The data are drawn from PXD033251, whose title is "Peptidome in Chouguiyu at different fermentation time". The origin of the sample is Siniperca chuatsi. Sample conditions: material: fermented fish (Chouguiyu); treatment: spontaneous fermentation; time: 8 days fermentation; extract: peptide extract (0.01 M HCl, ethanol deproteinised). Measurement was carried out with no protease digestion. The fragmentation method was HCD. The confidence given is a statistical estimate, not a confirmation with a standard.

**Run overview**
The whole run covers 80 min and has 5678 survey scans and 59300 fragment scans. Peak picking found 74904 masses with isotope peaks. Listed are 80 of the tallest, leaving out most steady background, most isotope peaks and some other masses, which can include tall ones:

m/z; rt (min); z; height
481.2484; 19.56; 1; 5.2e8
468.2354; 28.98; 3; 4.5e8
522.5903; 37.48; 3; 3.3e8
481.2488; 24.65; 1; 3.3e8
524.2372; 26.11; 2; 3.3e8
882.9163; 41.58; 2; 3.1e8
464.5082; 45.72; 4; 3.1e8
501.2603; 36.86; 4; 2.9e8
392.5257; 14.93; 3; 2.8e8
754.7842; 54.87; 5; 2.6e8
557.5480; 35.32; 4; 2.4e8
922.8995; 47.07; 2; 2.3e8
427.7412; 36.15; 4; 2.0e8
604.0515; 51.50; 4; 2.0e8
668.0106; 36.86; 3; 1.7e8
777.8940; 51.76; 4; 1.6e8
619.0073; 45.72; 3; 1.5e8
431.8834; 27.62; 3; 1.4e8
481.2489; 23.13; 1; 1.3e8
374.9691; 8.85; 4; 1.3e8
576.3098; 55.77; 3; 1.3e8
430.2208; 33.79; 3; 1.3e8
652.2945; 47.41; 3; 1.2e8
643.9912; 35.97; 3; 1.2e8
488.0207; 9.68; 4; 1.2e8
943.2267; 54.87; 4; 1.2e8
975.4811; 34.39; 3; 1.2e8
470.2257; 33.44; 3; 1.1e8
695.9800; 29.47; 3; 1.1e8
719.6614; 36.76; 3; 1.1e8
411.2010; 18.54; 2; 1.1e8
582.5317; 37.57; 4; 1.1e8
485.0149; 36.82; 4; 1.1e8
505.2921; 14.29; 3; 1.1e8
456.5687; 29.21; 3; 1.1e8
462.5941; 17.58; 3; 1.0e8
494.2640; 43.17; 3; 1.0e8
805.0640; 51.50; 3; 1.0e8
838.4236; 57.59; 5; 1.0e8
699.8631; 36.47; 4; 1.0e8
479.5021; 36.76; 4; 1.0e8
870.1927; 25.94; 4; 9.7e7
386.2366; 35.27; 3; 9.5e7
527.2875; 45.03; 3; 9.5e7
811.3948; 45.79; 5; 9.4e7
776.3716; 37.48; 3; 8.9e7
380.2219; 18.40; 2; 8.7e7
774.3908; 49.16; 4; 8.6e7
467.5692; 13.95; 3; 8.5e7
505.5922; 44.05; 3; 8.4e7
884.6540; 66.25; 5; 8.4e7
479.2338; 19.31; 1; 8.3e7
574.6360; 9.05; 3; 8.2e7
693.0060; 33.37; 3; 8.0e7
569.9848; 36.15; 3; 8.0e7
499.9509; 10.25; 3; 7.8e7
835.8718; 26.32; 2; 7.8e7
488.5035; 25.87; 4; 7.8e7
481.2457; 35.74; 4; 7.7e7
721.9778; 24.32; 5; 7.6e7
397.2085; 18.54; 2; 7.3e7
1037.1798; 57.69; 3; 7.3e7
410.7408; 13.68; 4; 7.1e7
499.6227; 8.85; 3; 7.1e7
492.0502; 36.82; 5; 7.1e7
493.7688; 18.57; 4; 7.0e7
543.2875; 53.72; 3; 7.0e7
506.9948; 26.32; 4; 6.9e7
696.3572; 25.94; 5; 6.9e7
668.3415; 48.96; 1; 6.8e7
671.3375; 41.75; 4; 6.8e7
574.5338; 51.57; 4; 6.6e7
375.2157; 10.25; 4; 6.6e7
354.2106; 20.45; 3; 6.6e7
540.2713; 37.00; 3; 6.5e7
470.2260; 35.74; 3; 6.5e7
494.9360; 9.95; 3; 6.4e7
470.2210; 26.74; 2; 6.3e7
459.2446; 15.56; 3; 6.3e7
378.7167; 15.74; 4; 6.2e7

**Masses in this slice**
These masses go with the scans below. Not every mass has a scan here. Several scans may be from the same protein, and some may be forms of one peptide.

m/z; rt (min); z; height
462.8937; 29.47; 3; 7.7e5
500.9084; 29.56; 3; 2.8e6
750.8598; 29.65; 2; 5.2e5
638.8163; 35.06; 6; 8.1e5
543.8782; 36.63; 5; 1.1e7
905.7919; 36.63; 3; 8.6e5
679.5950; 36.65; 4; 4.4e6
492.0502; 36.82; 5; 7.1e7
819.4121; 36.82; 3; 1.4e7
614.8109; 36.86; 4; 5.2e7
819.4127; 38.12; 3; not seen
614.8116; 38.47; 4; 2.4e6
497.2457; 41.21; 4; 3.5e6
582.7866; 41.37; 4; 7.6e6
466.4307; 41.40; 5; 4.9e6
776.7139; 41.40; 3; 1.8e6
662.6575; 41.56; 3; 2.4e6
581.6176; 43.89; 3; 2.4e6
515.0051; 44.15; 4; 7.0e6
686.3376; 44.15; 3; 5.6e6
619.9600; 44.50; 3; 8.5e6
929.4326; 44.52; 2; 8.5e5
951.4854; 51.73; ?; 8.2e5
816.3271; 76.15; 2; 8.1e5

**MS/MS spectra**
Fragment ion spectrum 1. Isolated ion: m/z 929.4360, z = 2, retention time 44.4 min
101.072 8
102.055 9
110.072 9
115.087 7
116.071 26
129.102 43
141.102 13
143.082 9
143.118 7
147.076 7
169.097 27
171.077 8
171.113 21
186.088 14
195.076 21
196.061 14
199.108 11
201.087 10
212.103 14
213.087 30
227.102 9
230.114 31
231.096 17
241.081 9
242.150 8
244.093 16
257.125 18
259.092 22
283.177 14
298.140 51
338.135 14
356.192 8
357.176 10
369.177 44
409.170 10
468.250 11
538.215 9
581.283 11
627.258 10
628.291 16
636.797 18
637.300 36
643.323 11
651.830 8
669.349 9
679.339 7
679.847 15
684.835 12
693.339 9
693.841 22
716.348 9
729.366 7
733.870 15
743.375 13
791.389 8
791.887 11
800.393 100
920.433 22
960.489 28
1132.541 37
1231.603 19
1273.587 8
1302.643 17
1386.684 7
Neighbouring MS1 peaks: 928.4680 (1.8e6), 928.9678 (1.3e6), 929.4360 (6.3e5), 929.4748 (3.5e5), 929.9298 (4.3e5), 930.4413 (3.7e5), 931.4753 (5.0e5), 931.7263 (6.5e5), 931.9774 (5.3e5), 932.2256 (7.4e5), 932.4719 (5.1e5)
Fragment ions:
ion	m/z
y7	960.49
y9	1132.54
y10	1231.60
y11	1302.64
y11^2	651.83
y12^2	716.35
y14^2	800.39
b2	259.09
b6	627.26
b12^2	684.84
y14-18^2	791.39
y14-17^2	791.89
b2-18	241.08
b3-18	338.14
b4-18	409.17
b5-18	538.22
a1	102.06
a2	231.10
precursor-18^2	920.43
int EPA	298.14
int NIE	357.18
int PAEA	369.18
Interpretation: EEPAEAVGDWRKNIED, 0.90

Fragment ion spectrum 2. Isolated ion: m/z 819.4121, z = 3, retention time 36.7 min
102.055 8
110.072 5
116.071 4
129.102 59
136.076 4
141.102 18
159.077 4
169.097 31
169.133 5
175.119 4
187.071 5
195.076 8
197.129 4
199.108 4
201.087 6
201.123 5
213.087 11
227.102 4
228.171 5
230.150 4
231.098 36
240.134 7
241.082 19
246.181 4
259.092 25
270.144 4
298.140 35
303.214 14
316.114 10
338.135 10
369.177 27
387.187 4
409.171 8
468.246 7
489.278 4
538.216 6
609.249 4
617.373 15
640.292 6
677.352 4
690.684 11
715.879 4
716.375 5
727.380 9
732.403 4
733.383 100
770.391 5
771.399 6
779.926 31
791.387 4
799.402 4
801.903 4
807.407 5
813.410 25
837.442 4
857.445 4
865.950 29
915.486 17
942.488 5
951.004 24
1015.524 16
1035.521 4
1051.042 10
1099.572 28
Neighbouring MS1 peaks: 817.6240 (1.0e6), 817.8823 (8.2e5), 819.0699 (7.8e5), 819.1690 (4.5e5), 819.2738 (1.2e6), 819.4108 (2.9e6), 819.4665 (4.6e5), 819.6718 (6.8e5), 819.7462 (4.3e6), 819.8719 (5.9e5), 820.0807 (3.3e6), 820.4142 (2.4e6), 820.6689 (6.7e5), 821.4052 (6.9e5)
Compared with scan 1, the neutral mass is about 598.36 Da heavier. The peaks in common include scan 1's b2. Shifted by that mass, divided by the ion's charge: that scan's y11^2 to 951.00 (y16^2 here), y12^2 to 1015.52 (y17^2 here), y14^2 to 1099.57 (y19^2 here).
Fragment ions:
ion	m/z
y2	303.21
y4	489.28
y5	617.37
y6	732.40
y12^2	779.93
y13^2	837.44
y14^2	865.95
y15^2	915.49
y16^2	951.00
y17^2	1015.52
y18^2	1051.04
y19^2	1099.57
y19^3	733.38
b2	259.09
y1-18	129.10
y14-17^2	857.45
y16-17^2	942.49
b2-18	241.08
b3-18	338.14
b4-18	409.17
b5-18	538.22
b6-18	609.25
a1	102.06
a2	231.10
precursor-18^3	813.41
int PA-28	141.10
int AD-28	159.08
int PA	169.10
int AD	187.07
int EP-28	199.11
int AE	201.09
int EP	227.10
int EPA	298.14
int PAEA	369.18
int PAEAV	468.25
Interpretation: EEPAEAVGDWRKNIEDKADRK, 0.99

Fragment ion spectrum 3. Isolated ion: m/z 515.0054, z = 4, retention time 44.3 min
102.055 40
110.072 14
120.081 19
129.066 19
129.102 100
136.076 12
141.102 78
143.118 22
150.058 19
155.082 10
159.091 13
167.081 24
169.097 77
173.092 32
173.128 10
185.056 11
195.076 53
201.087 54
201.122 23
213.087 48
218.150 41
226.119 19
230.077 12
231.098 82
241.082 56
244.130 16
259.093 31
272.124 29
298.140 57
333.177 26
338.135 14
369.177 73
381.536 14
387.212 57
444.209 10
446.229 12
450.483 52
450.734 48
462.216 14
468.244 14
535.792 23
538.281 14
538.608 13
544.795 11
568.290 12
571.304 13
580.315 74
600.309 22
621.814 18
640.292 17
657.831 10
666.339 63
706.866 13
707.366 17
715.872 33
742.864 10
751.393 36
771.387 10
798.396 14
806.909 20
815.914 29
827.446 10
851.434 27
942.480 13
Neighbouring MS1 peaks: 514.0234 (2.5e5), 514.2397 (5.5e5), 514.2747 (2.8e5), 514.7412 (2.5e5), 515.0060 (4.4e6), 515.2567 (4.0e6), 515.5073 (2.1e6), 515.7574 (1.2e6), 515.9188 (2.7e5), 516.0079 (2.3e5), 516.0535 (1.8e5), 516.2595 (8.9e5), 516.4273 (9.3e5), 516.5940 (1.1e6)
Against scan 1, this peptide measures about 199.14 Da heavier. Recurring here: that scan's b2. Shifted by that mass, divided by the ion's charge: scan 1's y11^2 to 751.39 (y13^2 here), y12^2 to 815.91 (y14^2 here).
Fragment ions:
ion	m/z
y2	218.15
y3	333.18
y4	462.22
y9^2	580.32
y9^3	387.21
y11^2	666.34
y12^2	715.87
y13^2	751.39
y14^2	815.91
y15^2	851.43
y16^3	600.31
y16^4	450.48
b2	259.09
b14^2	798.40
y2-17	201.12
y4-18	444.21
y11-17^2	657.83
y12-18^2	706.87
y12-17^2	707.37
y14-18^2	806.91
b2-18	241.08
b3-18	338.14
a1	102.06
a2	231.10
int PA-28	141.10
int PA	169.10
int AE-28	173.09
int AE	201.09
int DK	244.13
int AEA	272.12
int EPA	298.14
int PAEA	369.18
int PAEAV	468.24
immonium W	159.09
y16^4+i	450.73
Interpretation: EEPAEAVGDWRKNIEDKA, 0.99

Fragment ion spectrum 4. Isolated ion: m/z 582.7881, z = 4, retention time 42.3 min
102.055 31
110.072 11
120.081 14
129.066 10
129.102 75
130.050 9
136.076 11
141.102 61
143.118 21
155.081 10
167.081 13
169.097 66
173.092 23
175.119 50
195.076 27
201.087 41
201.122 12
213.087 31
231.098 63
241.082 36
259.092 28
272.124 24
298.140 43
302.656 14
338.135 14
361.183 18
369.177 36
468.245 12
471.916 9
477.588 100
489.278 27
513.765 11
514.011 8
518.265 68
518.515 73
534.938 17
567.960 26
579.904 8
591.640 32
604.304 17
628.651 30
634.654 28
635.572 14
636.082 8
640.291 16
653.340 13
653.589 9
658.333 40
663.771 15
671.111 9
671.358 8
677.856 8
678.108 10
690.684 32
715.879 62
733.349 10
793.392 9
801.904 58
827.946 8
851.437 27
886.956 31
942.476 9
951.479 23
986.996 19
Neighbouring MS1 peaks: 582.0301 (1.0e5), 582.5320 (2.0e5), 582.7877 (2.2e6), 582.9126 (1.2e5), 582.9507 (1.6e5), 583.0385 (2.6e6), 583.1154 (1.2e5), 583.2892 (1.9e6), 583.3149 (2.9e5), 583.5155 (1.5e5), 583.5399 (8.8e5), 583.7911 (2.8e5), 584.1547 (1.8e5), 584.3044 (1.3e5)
Against scan 2, this peptide measures about 128.09 Da lighter. Recurring here: scan 2's b2. Shifted by that mass, divided by the ion's charge: scan 2's y2 to 175.12 (y1 here), y4 to 361.18 (y3 here), y5 to 489.28 (y4 here), y6 to 604.30 (y5 here), y12^2 to 715.88 (y11^2 here).
Fragment ions:
ion	m/z
y1	175.12
y3	361.18
y4	489.28
y5	604.30
y5^2	302.66
y6	733.35
y11^2	715.88
y11^3	477.59
y13^2	801.90
y13^3	534.94
y14^2	851.44
y14^3	567.96
y15^2	886.96
y15^3	591.64
y16^2	951.48
y16^3	634.65
y17^2	987.00
y17^3	658.33
y18^3	690.68
y18^4	518.27
b2	259.09
y13-17^2	793.39
b2-18	241.08
b3-18	338.14
a1	102.06
a2	231.10
int PA-28	141.10
int PA	169.10
int AE-28	173.09
int AE	201.09
int AEA	272.12
int EPA	298.14
int PAEA	369.18
int PAEAV	468.25
y18^4+i	518.52
Interpretation: EEPAEAVGDWRKNIEDKADR, 0.99

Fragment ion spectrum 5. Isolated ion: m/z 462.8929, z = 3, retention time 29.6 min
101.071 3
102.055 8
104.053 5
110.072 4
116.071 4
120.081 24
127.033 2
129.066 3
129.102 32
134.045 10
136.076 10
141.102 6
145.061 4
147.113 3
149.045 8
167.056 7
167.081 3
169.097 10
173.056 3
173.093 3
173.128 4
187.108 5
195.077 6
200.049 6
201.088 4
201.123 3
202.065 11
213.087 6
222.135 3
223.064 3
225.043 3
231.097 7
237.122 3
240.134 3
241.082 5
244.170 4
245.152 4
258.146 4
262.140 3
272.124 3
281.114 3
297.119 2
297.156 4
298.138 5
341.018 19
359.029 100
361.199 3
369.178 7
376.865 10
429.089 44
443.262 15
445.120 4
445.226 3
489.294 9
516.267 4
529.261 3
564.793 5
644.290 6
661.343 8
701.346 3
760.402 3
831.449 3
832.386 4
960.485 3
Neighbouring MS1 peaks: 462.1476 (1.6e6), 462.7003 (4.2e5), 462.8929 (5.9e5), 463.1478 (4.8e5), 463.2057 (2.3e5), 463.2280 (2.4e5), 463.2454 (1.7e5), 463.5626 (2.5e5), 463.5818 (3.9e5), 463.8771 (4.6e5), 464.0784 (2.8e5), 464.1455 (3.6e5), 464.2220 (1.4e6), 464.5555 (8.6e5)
Compared with scan 1, this peptide measures about 471.20 Da lighter. Shifted by that mass, divided by the ion's charge: scan 1's y7 to 489.29 (y3 here), y9 to 661.34 (y5 here), y10 to 760.40 (y6 here), y11 to 831.45 (y7 here), y14^2 to 564.79 (y10^2 here).
Fragment ions:
ion	m/z
y1	147.11
y3	489.29
y3^2	245.15
y5	661.34
y6	760.40
y7	831.45
y8	960.49
y9^2	516.27
y10^2	564.79
y10^3	376.87
y1-18	129.10
b2-18	241.08
a1	102.06
a2	231.10
Interpretation: EEPAEAVGDWRK, 0.90

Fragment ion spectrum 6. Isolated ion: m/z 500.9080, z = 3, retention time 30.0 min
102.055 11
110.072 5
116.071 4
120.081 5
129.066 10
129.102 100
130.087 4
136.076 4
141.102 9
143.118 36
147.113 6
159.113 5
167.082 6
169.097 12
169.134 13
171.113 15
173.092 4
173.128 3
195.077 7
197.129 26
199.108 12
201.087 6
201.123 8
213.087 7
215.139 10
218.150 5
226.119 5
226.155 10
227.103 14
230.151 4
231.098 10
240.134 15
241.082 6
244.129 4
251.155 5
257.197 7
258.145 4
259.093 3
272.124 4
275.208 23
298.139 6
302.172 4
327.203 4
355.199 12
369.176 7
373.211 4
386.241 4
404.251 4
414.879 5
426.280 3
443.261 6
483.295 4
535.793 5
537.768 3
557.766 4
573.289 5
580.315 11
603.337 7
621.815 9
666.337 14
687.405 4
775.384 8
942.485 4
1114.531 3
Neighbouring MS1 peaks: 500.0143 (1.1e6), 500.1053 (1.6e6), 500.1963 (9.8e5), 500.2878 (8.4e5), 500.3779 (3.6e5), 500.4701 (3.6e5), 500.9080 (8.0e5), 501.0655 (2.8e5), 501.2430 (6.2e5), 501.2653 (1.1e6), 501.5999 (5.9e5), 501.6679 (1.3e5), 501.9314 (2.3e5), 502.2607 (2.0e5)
Compared with scan 5, the neutral mass is about 114.05 Da heavier. Shifted by that mass, divided by the ion's charge: scan 5's y3 to 603.34 (y4 here), y3^2 to 302.17 (y4^2 here), y5 to 775.38 (y6 here), y9^2 to 573.29 (y10^2 here), y10^2 to 621.82 (y11^2 here).
Fragment ions:
ion	m/z
y4	603.34
y4^2	302.17
y6	775.38
y9^2	537.77
y10^2	573.29
y11^2	621.82
y11^3	414.88
b2	259.09
y2-17	244.13
b2-18	241.08
a1	102.06
a2	231.10
Interpretation: EEPAEAVGDWRKN, 0.90

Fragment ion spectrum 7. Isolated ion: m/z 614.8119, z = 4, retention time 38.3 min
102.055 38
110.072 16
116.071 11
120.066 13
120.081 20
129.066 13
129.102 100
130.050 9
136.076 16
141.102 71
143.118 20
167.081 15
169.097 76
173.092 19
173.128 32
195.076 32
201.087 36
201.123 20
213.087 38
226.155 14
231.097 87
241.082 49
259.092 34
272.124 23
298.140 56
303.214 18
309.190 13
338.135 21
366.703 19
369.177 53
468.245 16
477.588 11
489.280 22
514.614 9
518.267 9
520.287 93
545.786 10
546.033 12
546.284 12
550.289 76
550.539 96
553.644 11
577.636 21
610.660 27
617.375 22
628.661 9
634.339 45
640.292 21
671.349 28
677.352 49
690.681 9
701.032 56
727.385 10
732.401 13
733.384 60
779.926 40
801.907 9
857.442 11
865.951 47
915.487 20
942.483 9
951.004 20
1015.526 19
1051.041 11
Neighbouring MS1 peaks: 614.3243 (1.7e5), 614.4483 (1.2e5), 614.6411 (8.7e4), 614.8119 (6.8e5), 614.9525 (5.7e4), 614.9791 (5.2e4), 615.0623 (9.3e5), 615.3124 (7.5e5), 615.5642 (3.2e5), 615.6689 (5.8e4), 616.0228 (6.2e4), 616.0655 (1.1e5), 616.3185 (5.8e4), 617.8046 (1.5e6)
The same neutral mass as scan 2, at another charge, but 2 min later. Recurring here: scan 2's y6, y12^2, y14^2, y15^2, y16^2, y17^2, y18^2 and y19^3.
Fragment ions:
ion	m/z
y2	303.21
y4	489.28
y5	617.38
y5^2	309.19
y6	732.40
y6^2	366.70
y12^2	779.93
y12^3	520.29
y14^2	865.95
y14^3	577.64
y15^2	915.49
y15^3	610.66
y16^2	951.00
y16^3	634.34
y17^2	1015.53
y17^3	677.35
y18^2	1051.04
y18^3	701.03
y19^3	733.38
y19^4	550.29
b2	259.09
y1-18	129.10
y14-17^2	857.44
y16-17^2	942.48
b2-18	241.08
b3-18	338.14
a1	102.06
a2	231.10
int PA-28	141.10
int PA	169.10
int AE-28	173.09
int AE	201.09
int AEA	272.12
int EPA	298.14
int PAEA	369.18
int PAEAV	468.25
y19^4+i	550.54
Interpretation: EEPAEAVGDWRKNIEDKADRK, 0.99

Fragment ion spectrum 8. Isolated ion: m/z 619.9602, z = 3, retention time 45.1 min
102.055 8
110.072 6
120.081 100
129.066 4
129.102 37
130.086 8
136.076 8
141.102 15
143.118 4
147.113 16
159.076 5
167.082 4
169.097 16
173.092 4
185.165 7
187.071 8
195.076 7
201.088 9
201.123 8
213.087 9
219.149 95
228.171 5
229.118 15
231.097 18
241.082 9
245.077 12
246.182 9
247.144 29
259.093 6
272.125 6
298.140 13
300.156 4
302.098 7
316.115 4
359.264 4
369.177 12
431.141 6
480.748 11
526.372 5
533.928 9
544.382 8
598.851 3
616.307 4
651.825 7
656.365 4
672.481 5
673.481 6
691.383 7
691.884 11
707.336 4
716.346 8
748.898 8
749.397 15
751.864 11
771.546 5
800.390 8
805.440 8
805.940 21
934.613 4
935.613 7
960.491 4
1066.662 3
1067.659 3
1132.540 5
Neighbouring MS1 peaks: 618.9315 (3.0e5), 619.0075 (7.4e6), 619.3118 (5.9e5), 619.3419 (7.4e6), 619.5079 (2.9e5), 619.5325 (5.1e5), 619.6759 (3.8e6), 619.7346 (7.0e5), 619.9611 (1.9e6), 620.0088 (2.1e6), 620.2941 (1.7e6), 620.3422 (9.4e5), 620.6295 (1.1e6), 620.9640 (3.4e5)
The same neutral mass as scan 1, at another charge. Shared peaks include scan 1's b2, y7, y9, y11^2, y12^2 and y14^2.
Fragment ions:
ion	m/z
y7	960.49
y7^2	480.75
y9	1132.54
y10^2	616.31
y11^2	651.83
y12^2	716.35
y13^2	751.86
y14^2	800.39
y14^3	533.93
b2	259.09
y2-18	245.08
y12-18^2	707.34
b2-18	241.08
a1	102.06
a2	231.10
Interpretation: EEPAEAVGDWRKNIED, 0.90

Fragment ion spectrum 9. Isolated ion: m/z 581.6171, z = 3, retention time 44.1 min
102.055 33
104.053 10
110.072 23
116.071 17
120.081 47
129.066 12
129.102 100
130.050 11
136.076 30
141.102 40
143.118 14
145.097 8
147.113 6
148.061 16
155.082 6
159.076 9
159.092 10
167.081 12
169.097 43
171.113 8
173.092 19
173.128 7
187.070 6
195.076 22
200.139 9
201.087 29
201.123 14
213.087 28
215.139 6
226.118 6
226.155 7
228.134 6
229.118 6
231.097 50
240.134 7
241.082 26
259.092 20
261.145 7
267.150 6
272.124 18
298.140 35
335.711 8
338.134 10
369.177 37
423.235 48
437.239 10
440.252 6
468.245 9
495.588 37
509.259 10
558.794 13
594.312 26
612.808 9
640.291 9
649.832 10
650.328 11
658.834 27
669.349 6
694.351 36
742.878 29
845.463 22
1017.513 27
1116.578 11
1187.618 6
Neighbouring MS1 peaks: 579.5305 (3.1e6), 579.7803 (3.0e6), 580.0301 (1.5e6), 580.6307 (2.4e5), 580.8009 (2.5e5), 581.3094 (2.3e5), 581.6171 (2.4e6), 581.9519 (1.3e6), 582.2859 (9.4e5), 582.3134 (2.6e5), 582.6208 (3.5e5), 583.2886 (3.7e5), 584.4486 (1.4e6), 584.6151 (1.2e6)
Against scan 1, the neutral mass is about 115.03 Da lighter. The peaks in common include that scan's b2. Moved by the same mass, divided by the ion's charge: scan 1's y7 to 845.46 (y6 here), y9 to 1017.51 (y8 here), y10 to 1116.58 (y9 here), y11 to 1187.62 (y10 here), y11^2 to 594.31 (y10^2 here).
Fragment ions:
ion	m/z
y1	148.06
y2	261.15
y6	845.46
y6^2	423.24
y8	1017.51
y8^2	509.26
y9	1116.58
y9^2	558.79
y10	1187.62
y10^2	594.31
y11^2	658.83
y12^2	694.35
y13^2	742.88
y13^3	495.59
b2	259.09
y1-18	130.05
y11-18^2	649.83
b2-18	241.08
b3-18	338.13
a1	102.06
a2	231.10
int AVG	228.13
int AEA	272.12
int EPA	298.14
int PAEA	369.18
int PAEAV	468.25
immonium W	159.09
Interpretation: EEPAEAVGDWRKNIE, 0.99

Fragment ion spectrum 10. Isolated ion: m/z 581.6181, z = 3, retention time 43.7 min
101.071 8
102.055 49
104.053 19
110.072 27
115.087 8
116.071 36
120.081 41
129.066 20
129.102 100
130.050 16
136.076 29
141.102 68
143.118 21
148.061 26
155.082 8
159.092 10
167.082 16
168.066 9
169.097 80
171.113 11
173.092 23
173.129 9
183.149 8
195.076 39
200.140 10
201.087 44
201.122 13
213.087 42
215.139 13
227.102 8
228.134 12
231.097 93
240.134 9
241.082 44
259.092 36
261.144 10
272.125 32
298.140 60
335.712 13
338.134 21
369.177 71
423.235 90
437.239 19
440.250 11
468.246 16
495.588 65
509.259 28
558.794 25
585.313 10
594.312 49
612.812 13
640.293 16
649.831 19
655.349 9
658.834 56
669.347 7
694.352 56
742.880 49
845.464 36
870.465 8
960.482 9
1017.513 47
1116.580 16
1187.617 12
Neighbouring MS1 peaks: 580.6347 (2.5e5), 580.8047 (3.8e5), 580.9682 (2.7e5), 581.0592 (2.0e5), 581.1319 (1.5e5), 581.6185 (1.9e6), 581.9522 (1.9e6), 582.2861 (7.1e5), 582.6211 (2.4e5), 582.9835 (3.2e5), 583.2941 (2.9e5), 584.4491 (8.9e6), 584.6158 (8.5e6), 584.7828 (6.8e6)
The same precursor as scan 9 and at about the same time. Shared peaks include scan 9's y9, y9^2, y10, y10^2, y11^2, y12^2, y13^2 and y13^3.
Fragment ions:
ion	m/z
y1	148.06
y2	261.14
y6	845.46
y6^2	423.24
y7	960.48
y8	1017.51
y8^2	509.26
y9	1116.58
y9^2	558.79
y10	1187.62
y10^2	594.31
y11^2	658.83
y12^2	694.35
y13^2	742.88
y13^3	495.59
b2	259.09
y1-18	130.05
y10-18^2	585.31
y11-18^2	649.83
b2-18	241.08
b3-18	338.13
a1	102.06
a2	231.10
int PA-28	141.10
int AV-28	143.12
int PA	169.10
int AV	171.11
int AE-28	173.09
int NI-28	200.14
int AE	201.09
int EP	227.10
int NI	228.13
int AEA	272.13
int EPA	298.14
int PAEA	369.18
int PAEAV	468.25
immonium W	159.09
Interpretation: EEPAEAVGDWRKNIE, 0.99

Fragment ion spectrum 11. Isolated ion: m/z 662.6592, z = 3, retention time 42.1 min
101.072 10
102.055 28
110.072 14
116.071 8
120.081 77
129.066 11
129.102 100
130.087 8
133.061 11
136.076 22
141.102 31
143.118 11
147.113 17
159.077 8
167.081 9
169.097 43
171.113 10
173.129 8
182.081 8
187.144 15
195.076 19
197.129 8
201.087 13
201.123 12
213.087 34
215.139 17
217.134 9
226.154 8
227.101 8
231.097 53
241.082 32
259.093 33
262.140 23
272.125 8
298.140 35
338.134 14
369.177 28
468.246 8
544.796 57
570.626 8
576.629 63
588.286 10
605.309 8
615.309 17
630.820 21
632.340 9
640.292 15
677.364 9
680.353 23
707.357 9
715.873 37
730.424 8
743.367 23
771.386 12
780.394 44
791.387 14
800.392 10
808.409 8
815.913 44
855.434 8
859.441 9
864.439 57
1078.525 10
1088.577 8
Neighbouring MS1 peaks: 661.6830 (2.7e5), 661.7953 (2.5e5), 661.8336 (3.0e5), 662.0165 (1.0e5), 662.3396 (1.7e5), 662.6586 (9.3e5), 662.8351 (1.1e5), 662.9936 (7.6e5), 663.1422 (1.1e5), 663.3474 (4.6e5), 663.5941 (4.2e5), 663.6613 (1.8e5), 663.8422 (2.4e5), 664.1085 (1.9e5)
Against scan 3, this peptide measures about 71.04 Da lighter. Recurring here: that scan's b2. Shifted by that mass, divided by the ion's charge: that scan's y2 to 147.11 (y1 here), y3 to 262.14 (y2 here), y9^2 to 544.80 (y8^2 here), y11^2 to 630.82 (y10^2 here), y12^2 to 680.35 (y11^2 here).
Fragment ions:
ion	m/z
y1	147.11
y2	262.14
y8	1088.58
y8^2	544.80
y10^2	630.82
y11^2	680.35
y12^2	715.87
y13^2	780.39
y14^2	815.91
y15^2	864.44
y15^3	576.63
b2	259.09
y1-18	129.10
y1-17	130.09
y12-17^2	707.36
y13-18^2	771.39
y15-18^2	855.43
b2-18	241.08
b3-18	338.13
a1	102.06
a2	231.10
int AEA	272.13
int EPA	298.14
int PAEA	369.18
int PAEAV	468.25
Interpretation: EEPAEAVGDWRKNIEDK, 0.99

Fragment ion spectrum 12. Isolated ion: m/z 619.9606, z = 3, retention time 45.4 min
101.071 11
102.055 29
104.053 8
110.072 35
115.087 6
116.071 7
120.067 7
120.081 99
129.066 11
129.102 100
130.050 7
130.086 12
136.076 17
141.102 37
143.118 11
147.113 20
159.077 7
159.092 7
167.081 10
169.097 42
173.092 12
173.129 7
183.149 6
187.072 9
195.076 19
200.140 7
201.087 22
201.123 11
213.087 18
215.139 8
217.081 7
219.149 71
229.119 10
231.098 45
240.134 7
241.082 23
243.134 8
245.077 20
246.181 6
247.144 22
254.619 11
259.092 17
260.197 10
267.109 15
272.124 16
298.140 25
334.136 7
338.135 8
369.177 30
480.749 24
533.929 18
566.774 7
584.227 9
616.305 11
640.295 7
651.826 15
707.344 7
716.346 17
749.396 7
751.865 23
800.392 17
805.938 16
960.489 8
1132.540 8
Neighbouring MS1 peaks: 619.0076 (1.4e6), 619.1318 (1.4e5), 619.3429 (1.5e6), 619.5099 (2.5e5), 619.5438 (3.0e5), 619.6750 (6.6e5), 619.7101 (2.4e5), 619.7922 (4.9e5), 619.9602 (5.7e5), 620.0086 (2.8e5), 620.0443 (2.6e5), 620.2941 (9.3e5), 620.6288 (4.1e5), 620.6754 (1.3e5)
The same precursor as scan 8 and at about the same time. The peaks in common include scan 8's y7^2, y9, y10^2, y11^2, y12^2, y13^2, y14^2 and y14^3.
Fragment ions:
ion	m/z
y7	960.49
y7^2	480.75
y9	1132.54
y9^2	566.77
y10^2	616.31
y11^2	651.83
y12^2	716.35
y13^2	751.87
y14^2	800.39
y14^3	533.93
b2	259.09
y2-18	245.08
y12-18^2	707.34
b2-18	241.08
b3-18	338.14
a1	102.06
a2	231.10
int AEA	272.12
int EPA	298.14
int PAEA	369.18
immonium W	159.09
Interpretation: EEPAEAVGDWRKNIED, 0.90

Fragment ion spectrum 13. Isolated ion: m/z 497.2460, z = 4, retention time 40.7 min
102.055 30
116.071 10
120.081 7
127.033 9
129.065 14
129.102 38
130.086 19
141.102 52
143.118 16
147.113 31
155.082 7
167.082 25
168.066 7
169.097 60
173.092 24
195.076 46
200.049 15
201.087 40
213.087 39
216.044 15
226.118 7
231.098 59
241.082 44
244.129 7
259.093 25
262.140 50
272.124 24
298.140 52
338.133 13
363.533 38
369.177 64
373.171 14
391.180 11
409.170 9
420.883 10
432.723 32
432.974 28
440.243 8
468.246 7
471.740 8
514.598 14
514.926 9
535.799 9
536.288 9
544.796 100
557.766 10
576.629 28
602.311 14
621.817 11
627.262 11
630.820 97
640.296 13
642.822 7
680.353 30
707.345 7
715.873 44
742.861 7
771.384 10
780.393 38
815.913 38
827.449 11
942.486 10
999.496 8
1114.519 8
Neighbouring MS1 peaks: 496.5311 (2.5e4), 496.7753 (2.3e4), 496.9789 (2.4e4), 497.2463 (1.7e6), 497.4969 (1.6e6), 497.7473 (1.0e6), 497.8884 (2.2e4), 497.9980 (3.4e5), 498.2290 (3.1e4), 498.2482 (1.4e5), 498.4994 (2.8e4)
Same neutral mass as scan 11, at another charge. Recurring here: that scan's y2, y8^2, y10^2, y11^2, y12^2, y13^2, y14^2 and y15^3.
Fragment ions:
ion	m/z
y1	147.11
y2	262.14
y3	391.18
y8^2	544.80
y8^3	363.53
y9^2	602.31
y10^2	630.82
y10^3	420.88
y11^2	680.35
y12^2	715.87
y13^2	780.39
y14^2	815.91
y15^3	576.63
y15^4	432.72
b2	259.09
b6	627.26
y1-18	129.10
y1-17	130.09
y2-18	244.13
y3-18	373.17
y8-17^2	536.29
y10-18^2	621.82
y13-18^2	771.38
b2-18	241.08
b3-18	338.13
b4-18	409.17
a1	102.06
a2	231.10
int PA-28	141.10
int PA	169.10
int AE-28	173.09
int AE	201.09
int AEA	272.12
int EPA	298.14
int PAEA	369.18
int PAEAV	468.25
y15^4+i	432.97
Interpretation: EEPAEAVGDWRKNIEDK, 0.99

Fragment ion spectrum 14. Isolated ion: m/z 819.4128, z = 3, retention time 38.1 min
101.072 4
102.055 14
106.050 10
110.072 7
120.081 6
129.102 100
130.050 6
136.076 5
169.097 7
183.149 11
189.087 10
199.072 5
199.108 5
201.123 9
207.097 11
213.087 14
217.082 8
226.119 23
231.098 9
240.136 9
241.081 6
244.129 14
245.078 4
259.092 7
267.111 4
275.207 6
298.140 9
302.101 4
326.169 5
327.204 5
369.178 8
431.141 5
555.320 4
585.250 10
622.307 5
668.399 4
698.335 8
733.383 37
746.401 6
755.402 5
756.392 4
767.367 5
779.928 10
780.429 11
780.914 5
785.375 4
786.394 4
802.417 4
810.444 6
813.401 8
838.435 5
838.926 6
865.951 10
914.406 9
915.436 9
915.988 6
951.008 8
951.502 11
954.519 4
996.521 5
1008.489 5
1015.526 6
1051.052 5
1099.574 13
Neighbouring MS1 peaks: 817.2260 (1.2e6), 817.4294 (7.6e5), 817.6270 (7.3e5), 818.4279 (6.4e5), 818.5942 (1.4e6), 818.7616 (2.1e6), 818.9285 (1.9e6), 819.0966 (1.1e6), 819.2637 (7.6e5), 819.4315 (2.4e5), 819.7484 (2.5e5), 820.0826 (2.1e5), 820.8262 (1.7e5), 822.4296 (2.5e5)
The same neutral mass as scan 7, in a different charge state and at about the same time. Recurring here: that scan's b2, y12^2, y14^2, y16^2, y17^2, y18^2 and y19^3.
Fragment ions:
ion	m/z
y12^2	779.93
y14^2	865.95
y16^2	951.01
y17^2	1015.53
y18^2	1051.05
y19^2	1099.57
y19^3	733.38
b2	259.09
y1-18	129.10
b2-18	241.08
a1	102.06
a2	231.10
precursor-18^3	813.40
y12^2+i	780.43
y16^2+i	951.50
Interpretation: EEPAEAVGDWRKNIEDKADRK, 0.90

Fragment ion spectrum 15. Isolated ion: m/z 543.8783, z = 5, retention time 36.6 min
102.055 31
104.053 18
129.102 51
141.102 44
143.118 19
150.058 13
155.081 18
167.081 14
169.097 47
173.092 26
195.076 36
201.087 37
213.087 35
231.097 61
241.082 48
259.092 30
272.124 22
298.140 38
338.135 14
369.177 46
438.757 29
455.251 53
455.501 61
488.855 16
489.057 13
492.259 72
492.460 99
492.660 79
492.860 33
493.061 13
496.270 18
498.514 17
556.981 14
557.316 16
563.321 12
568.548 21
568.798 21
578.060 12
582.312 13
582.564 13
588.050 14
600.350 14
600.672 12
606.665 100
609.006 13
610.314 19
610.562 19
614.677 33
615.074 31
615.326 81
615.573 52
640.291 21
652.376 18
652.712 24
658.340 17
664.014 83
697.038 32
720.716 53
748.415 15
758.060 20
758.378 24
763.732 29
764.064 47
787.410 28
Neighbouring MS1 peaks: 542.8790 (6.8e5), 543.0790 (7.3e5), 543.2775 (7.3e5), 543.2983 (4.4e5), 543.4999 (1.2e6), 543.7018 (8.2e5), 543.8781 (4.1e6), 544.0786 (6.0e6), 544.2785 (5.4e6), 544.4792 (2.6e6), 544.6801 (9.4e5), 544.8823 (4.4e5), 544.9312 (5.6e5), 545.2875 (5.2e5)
Compared with scan 7, this peptide measures about 259.14 Da heavier. The peaks in common include that scan's b2. Moved by the same mass, divided by the ion's charge: that scan's y4 to 748.42 (y6 here), y5^2 to 438.76 (y7^2 here), y6^2 to 496.27 (y8^2 here), y12^3 to 606.67 (y14^3 here), y14^3 to 664.01 (y16^3 here).
Fragment ions:
ion	m/z
y1	150.06
y6	748.42
y7^2	438.76
y8^2	496.27
y14^3	606.67
y16^3	664.01
y17^3	697.04
y18^3	720.72
y19^3	763.73
y20^3	787.41
y21^5	492.26
b2	259.09
b2-18	241.08
b3-18	338.14
a1	102.06
a2	231.10
int AEA	272.12
int EPA	298.14
int PAEA	369.18
immonium M	104.05
y21^5+i	492.46
y21^5+2i	492.66
y21^5+3i	492.86
y19^3+i	764.06
Interpretation: EEPAEAVGDWRKNIEDKADRKKM, 0.99

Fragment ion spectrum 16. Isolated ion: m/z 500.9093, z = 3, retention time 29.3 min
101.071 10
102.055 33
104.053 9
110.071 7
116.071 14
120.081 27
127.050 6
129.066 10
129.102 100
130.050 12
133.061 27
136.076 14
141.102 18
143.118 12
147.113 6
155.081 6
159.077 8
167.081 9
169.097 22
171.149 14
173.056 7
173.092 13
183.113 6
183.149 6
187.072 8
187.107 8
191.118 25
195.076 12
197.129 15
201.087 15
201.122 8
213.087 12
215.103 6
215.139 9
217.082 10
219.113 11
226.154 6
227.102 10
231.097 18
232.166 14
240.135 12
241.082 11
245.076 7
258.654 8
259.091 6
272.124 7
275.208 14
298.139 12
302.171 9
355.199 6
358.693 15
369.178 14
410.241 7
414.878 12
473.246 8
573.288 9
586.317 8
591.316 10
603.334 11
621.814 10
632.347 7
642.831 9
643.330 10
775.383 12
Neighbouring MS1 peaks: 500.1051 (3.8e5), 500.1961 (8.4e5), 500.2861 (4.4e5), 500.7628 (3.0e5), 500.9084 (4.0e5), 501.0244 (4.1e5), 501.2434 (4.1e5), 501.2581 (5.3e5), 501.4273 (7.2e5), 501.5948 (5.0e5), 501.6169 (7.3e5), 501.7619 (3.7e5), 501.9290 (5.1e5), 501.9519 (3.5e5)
The same precursor as scan 6. The peaks in common include scan 6's b2, y4, y4^2, y6, y10^2, y11^2 and y11^3.
Fragment ions:
ion	m/z
y1	133.06
y4	603.33
y4^2	302.17
y6	775.38
y8^2	473.25
y10^2	573.29
y11^2	621.81
y11^3	414.88
b2	259.09
b2-18	241.08
a1	102.06
a2	231.10
Interpretation: EEPAEAVGDWRKN, 0.99

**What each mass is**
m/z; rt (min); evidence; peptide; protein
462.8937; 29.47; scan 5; EEPAEAVGDWRK; Troponin I (B9VJM2)
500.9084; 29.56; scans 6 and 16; EEPAEAVGDWRKN; Troponin I (B9VJM2)
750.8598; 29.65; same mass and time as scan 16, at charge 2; EEPAEAVGDWRKN; Troponin I (B9VJM2)
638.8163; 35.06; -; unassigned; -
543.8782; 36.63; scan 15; EEPAEAVGDWRKNIEDKADRKKM; Troponin I (B9VJM2)
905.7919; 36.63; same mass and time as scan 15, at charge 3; EEPAEAVGDWRKNIEDKADRKKM; Troponin I (B9VJM2)
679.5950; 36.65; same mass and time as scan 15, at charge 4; EEPAEAVGDWRKNIEDKADRKKM; Troponin I (B9VJM2)
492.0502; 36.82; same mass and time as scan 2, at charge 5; EEPAEAVGDWRKNIEDKADRK; Troponin I (B9VJM2)
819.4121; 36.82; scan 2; EEPAEAVGDWRKNIEDKADRK; Troponin I (B9VJM2)
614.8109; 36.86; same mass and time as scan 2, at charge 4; EEPAEAVGDWRKNIEDKADRK; Troponin I (B9VJM2)
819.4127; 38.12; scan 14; EEPAEAVGDWRKNIEDKADRK; Troponin I (B9VJM2)
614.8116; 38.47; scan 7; EEPAEAVGDWRKNIEDKADRK; Troponin I (B9VJM2)
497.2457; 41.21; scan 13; EEPAEAVGDWRKNIEDK; Troponin I (B9VJM2)
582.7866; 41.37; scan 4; EEPAEAVGDWRKNIEDKADR; Troponin I (B9VJM2)
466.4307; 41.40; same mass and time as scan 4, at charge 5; EEPAEAVGDWRKNIEDKADR; Troponin I (B9VJM2)
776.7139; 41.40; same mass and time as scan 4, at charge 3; EEPAEAVGDWRKNIEDKADR; Troponin I (B9VJM2)
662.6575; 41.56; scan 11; EEPAEAVGDWRKNIEDK; Troponin I (B9VJM2)
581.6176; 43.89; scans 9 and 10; EEPAEAVGDWRKNIE; Troponin I (B9VJM2)
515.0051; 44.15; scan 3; EEPAEAVGDWRKNIEDKA; Troponin I (B9VJM2)
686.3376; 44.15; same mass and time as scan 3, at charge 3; EEPAEAVGDWRKNIEDKA; Troponin I (B9VJM2)
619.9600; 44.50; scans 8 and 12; EEPAEAVGDWRKNIED; Troponin I (B9VJM2)
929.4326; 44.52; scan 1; EEPAEAVGDWRKNIED; Troponin I (B9VJM2)
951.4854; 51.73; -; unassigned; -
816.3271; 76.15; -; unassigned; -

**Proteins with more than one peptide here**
- Scans 1, 2, 3, 4, 5, 6, 7, 8, 9, 10, 11, 12, 13, 14, 15 and 16: 9 peptides of Troponin I (B9VJM2, Siniperca chuatsi). These scans cover residues 145-167 of its 171 residues.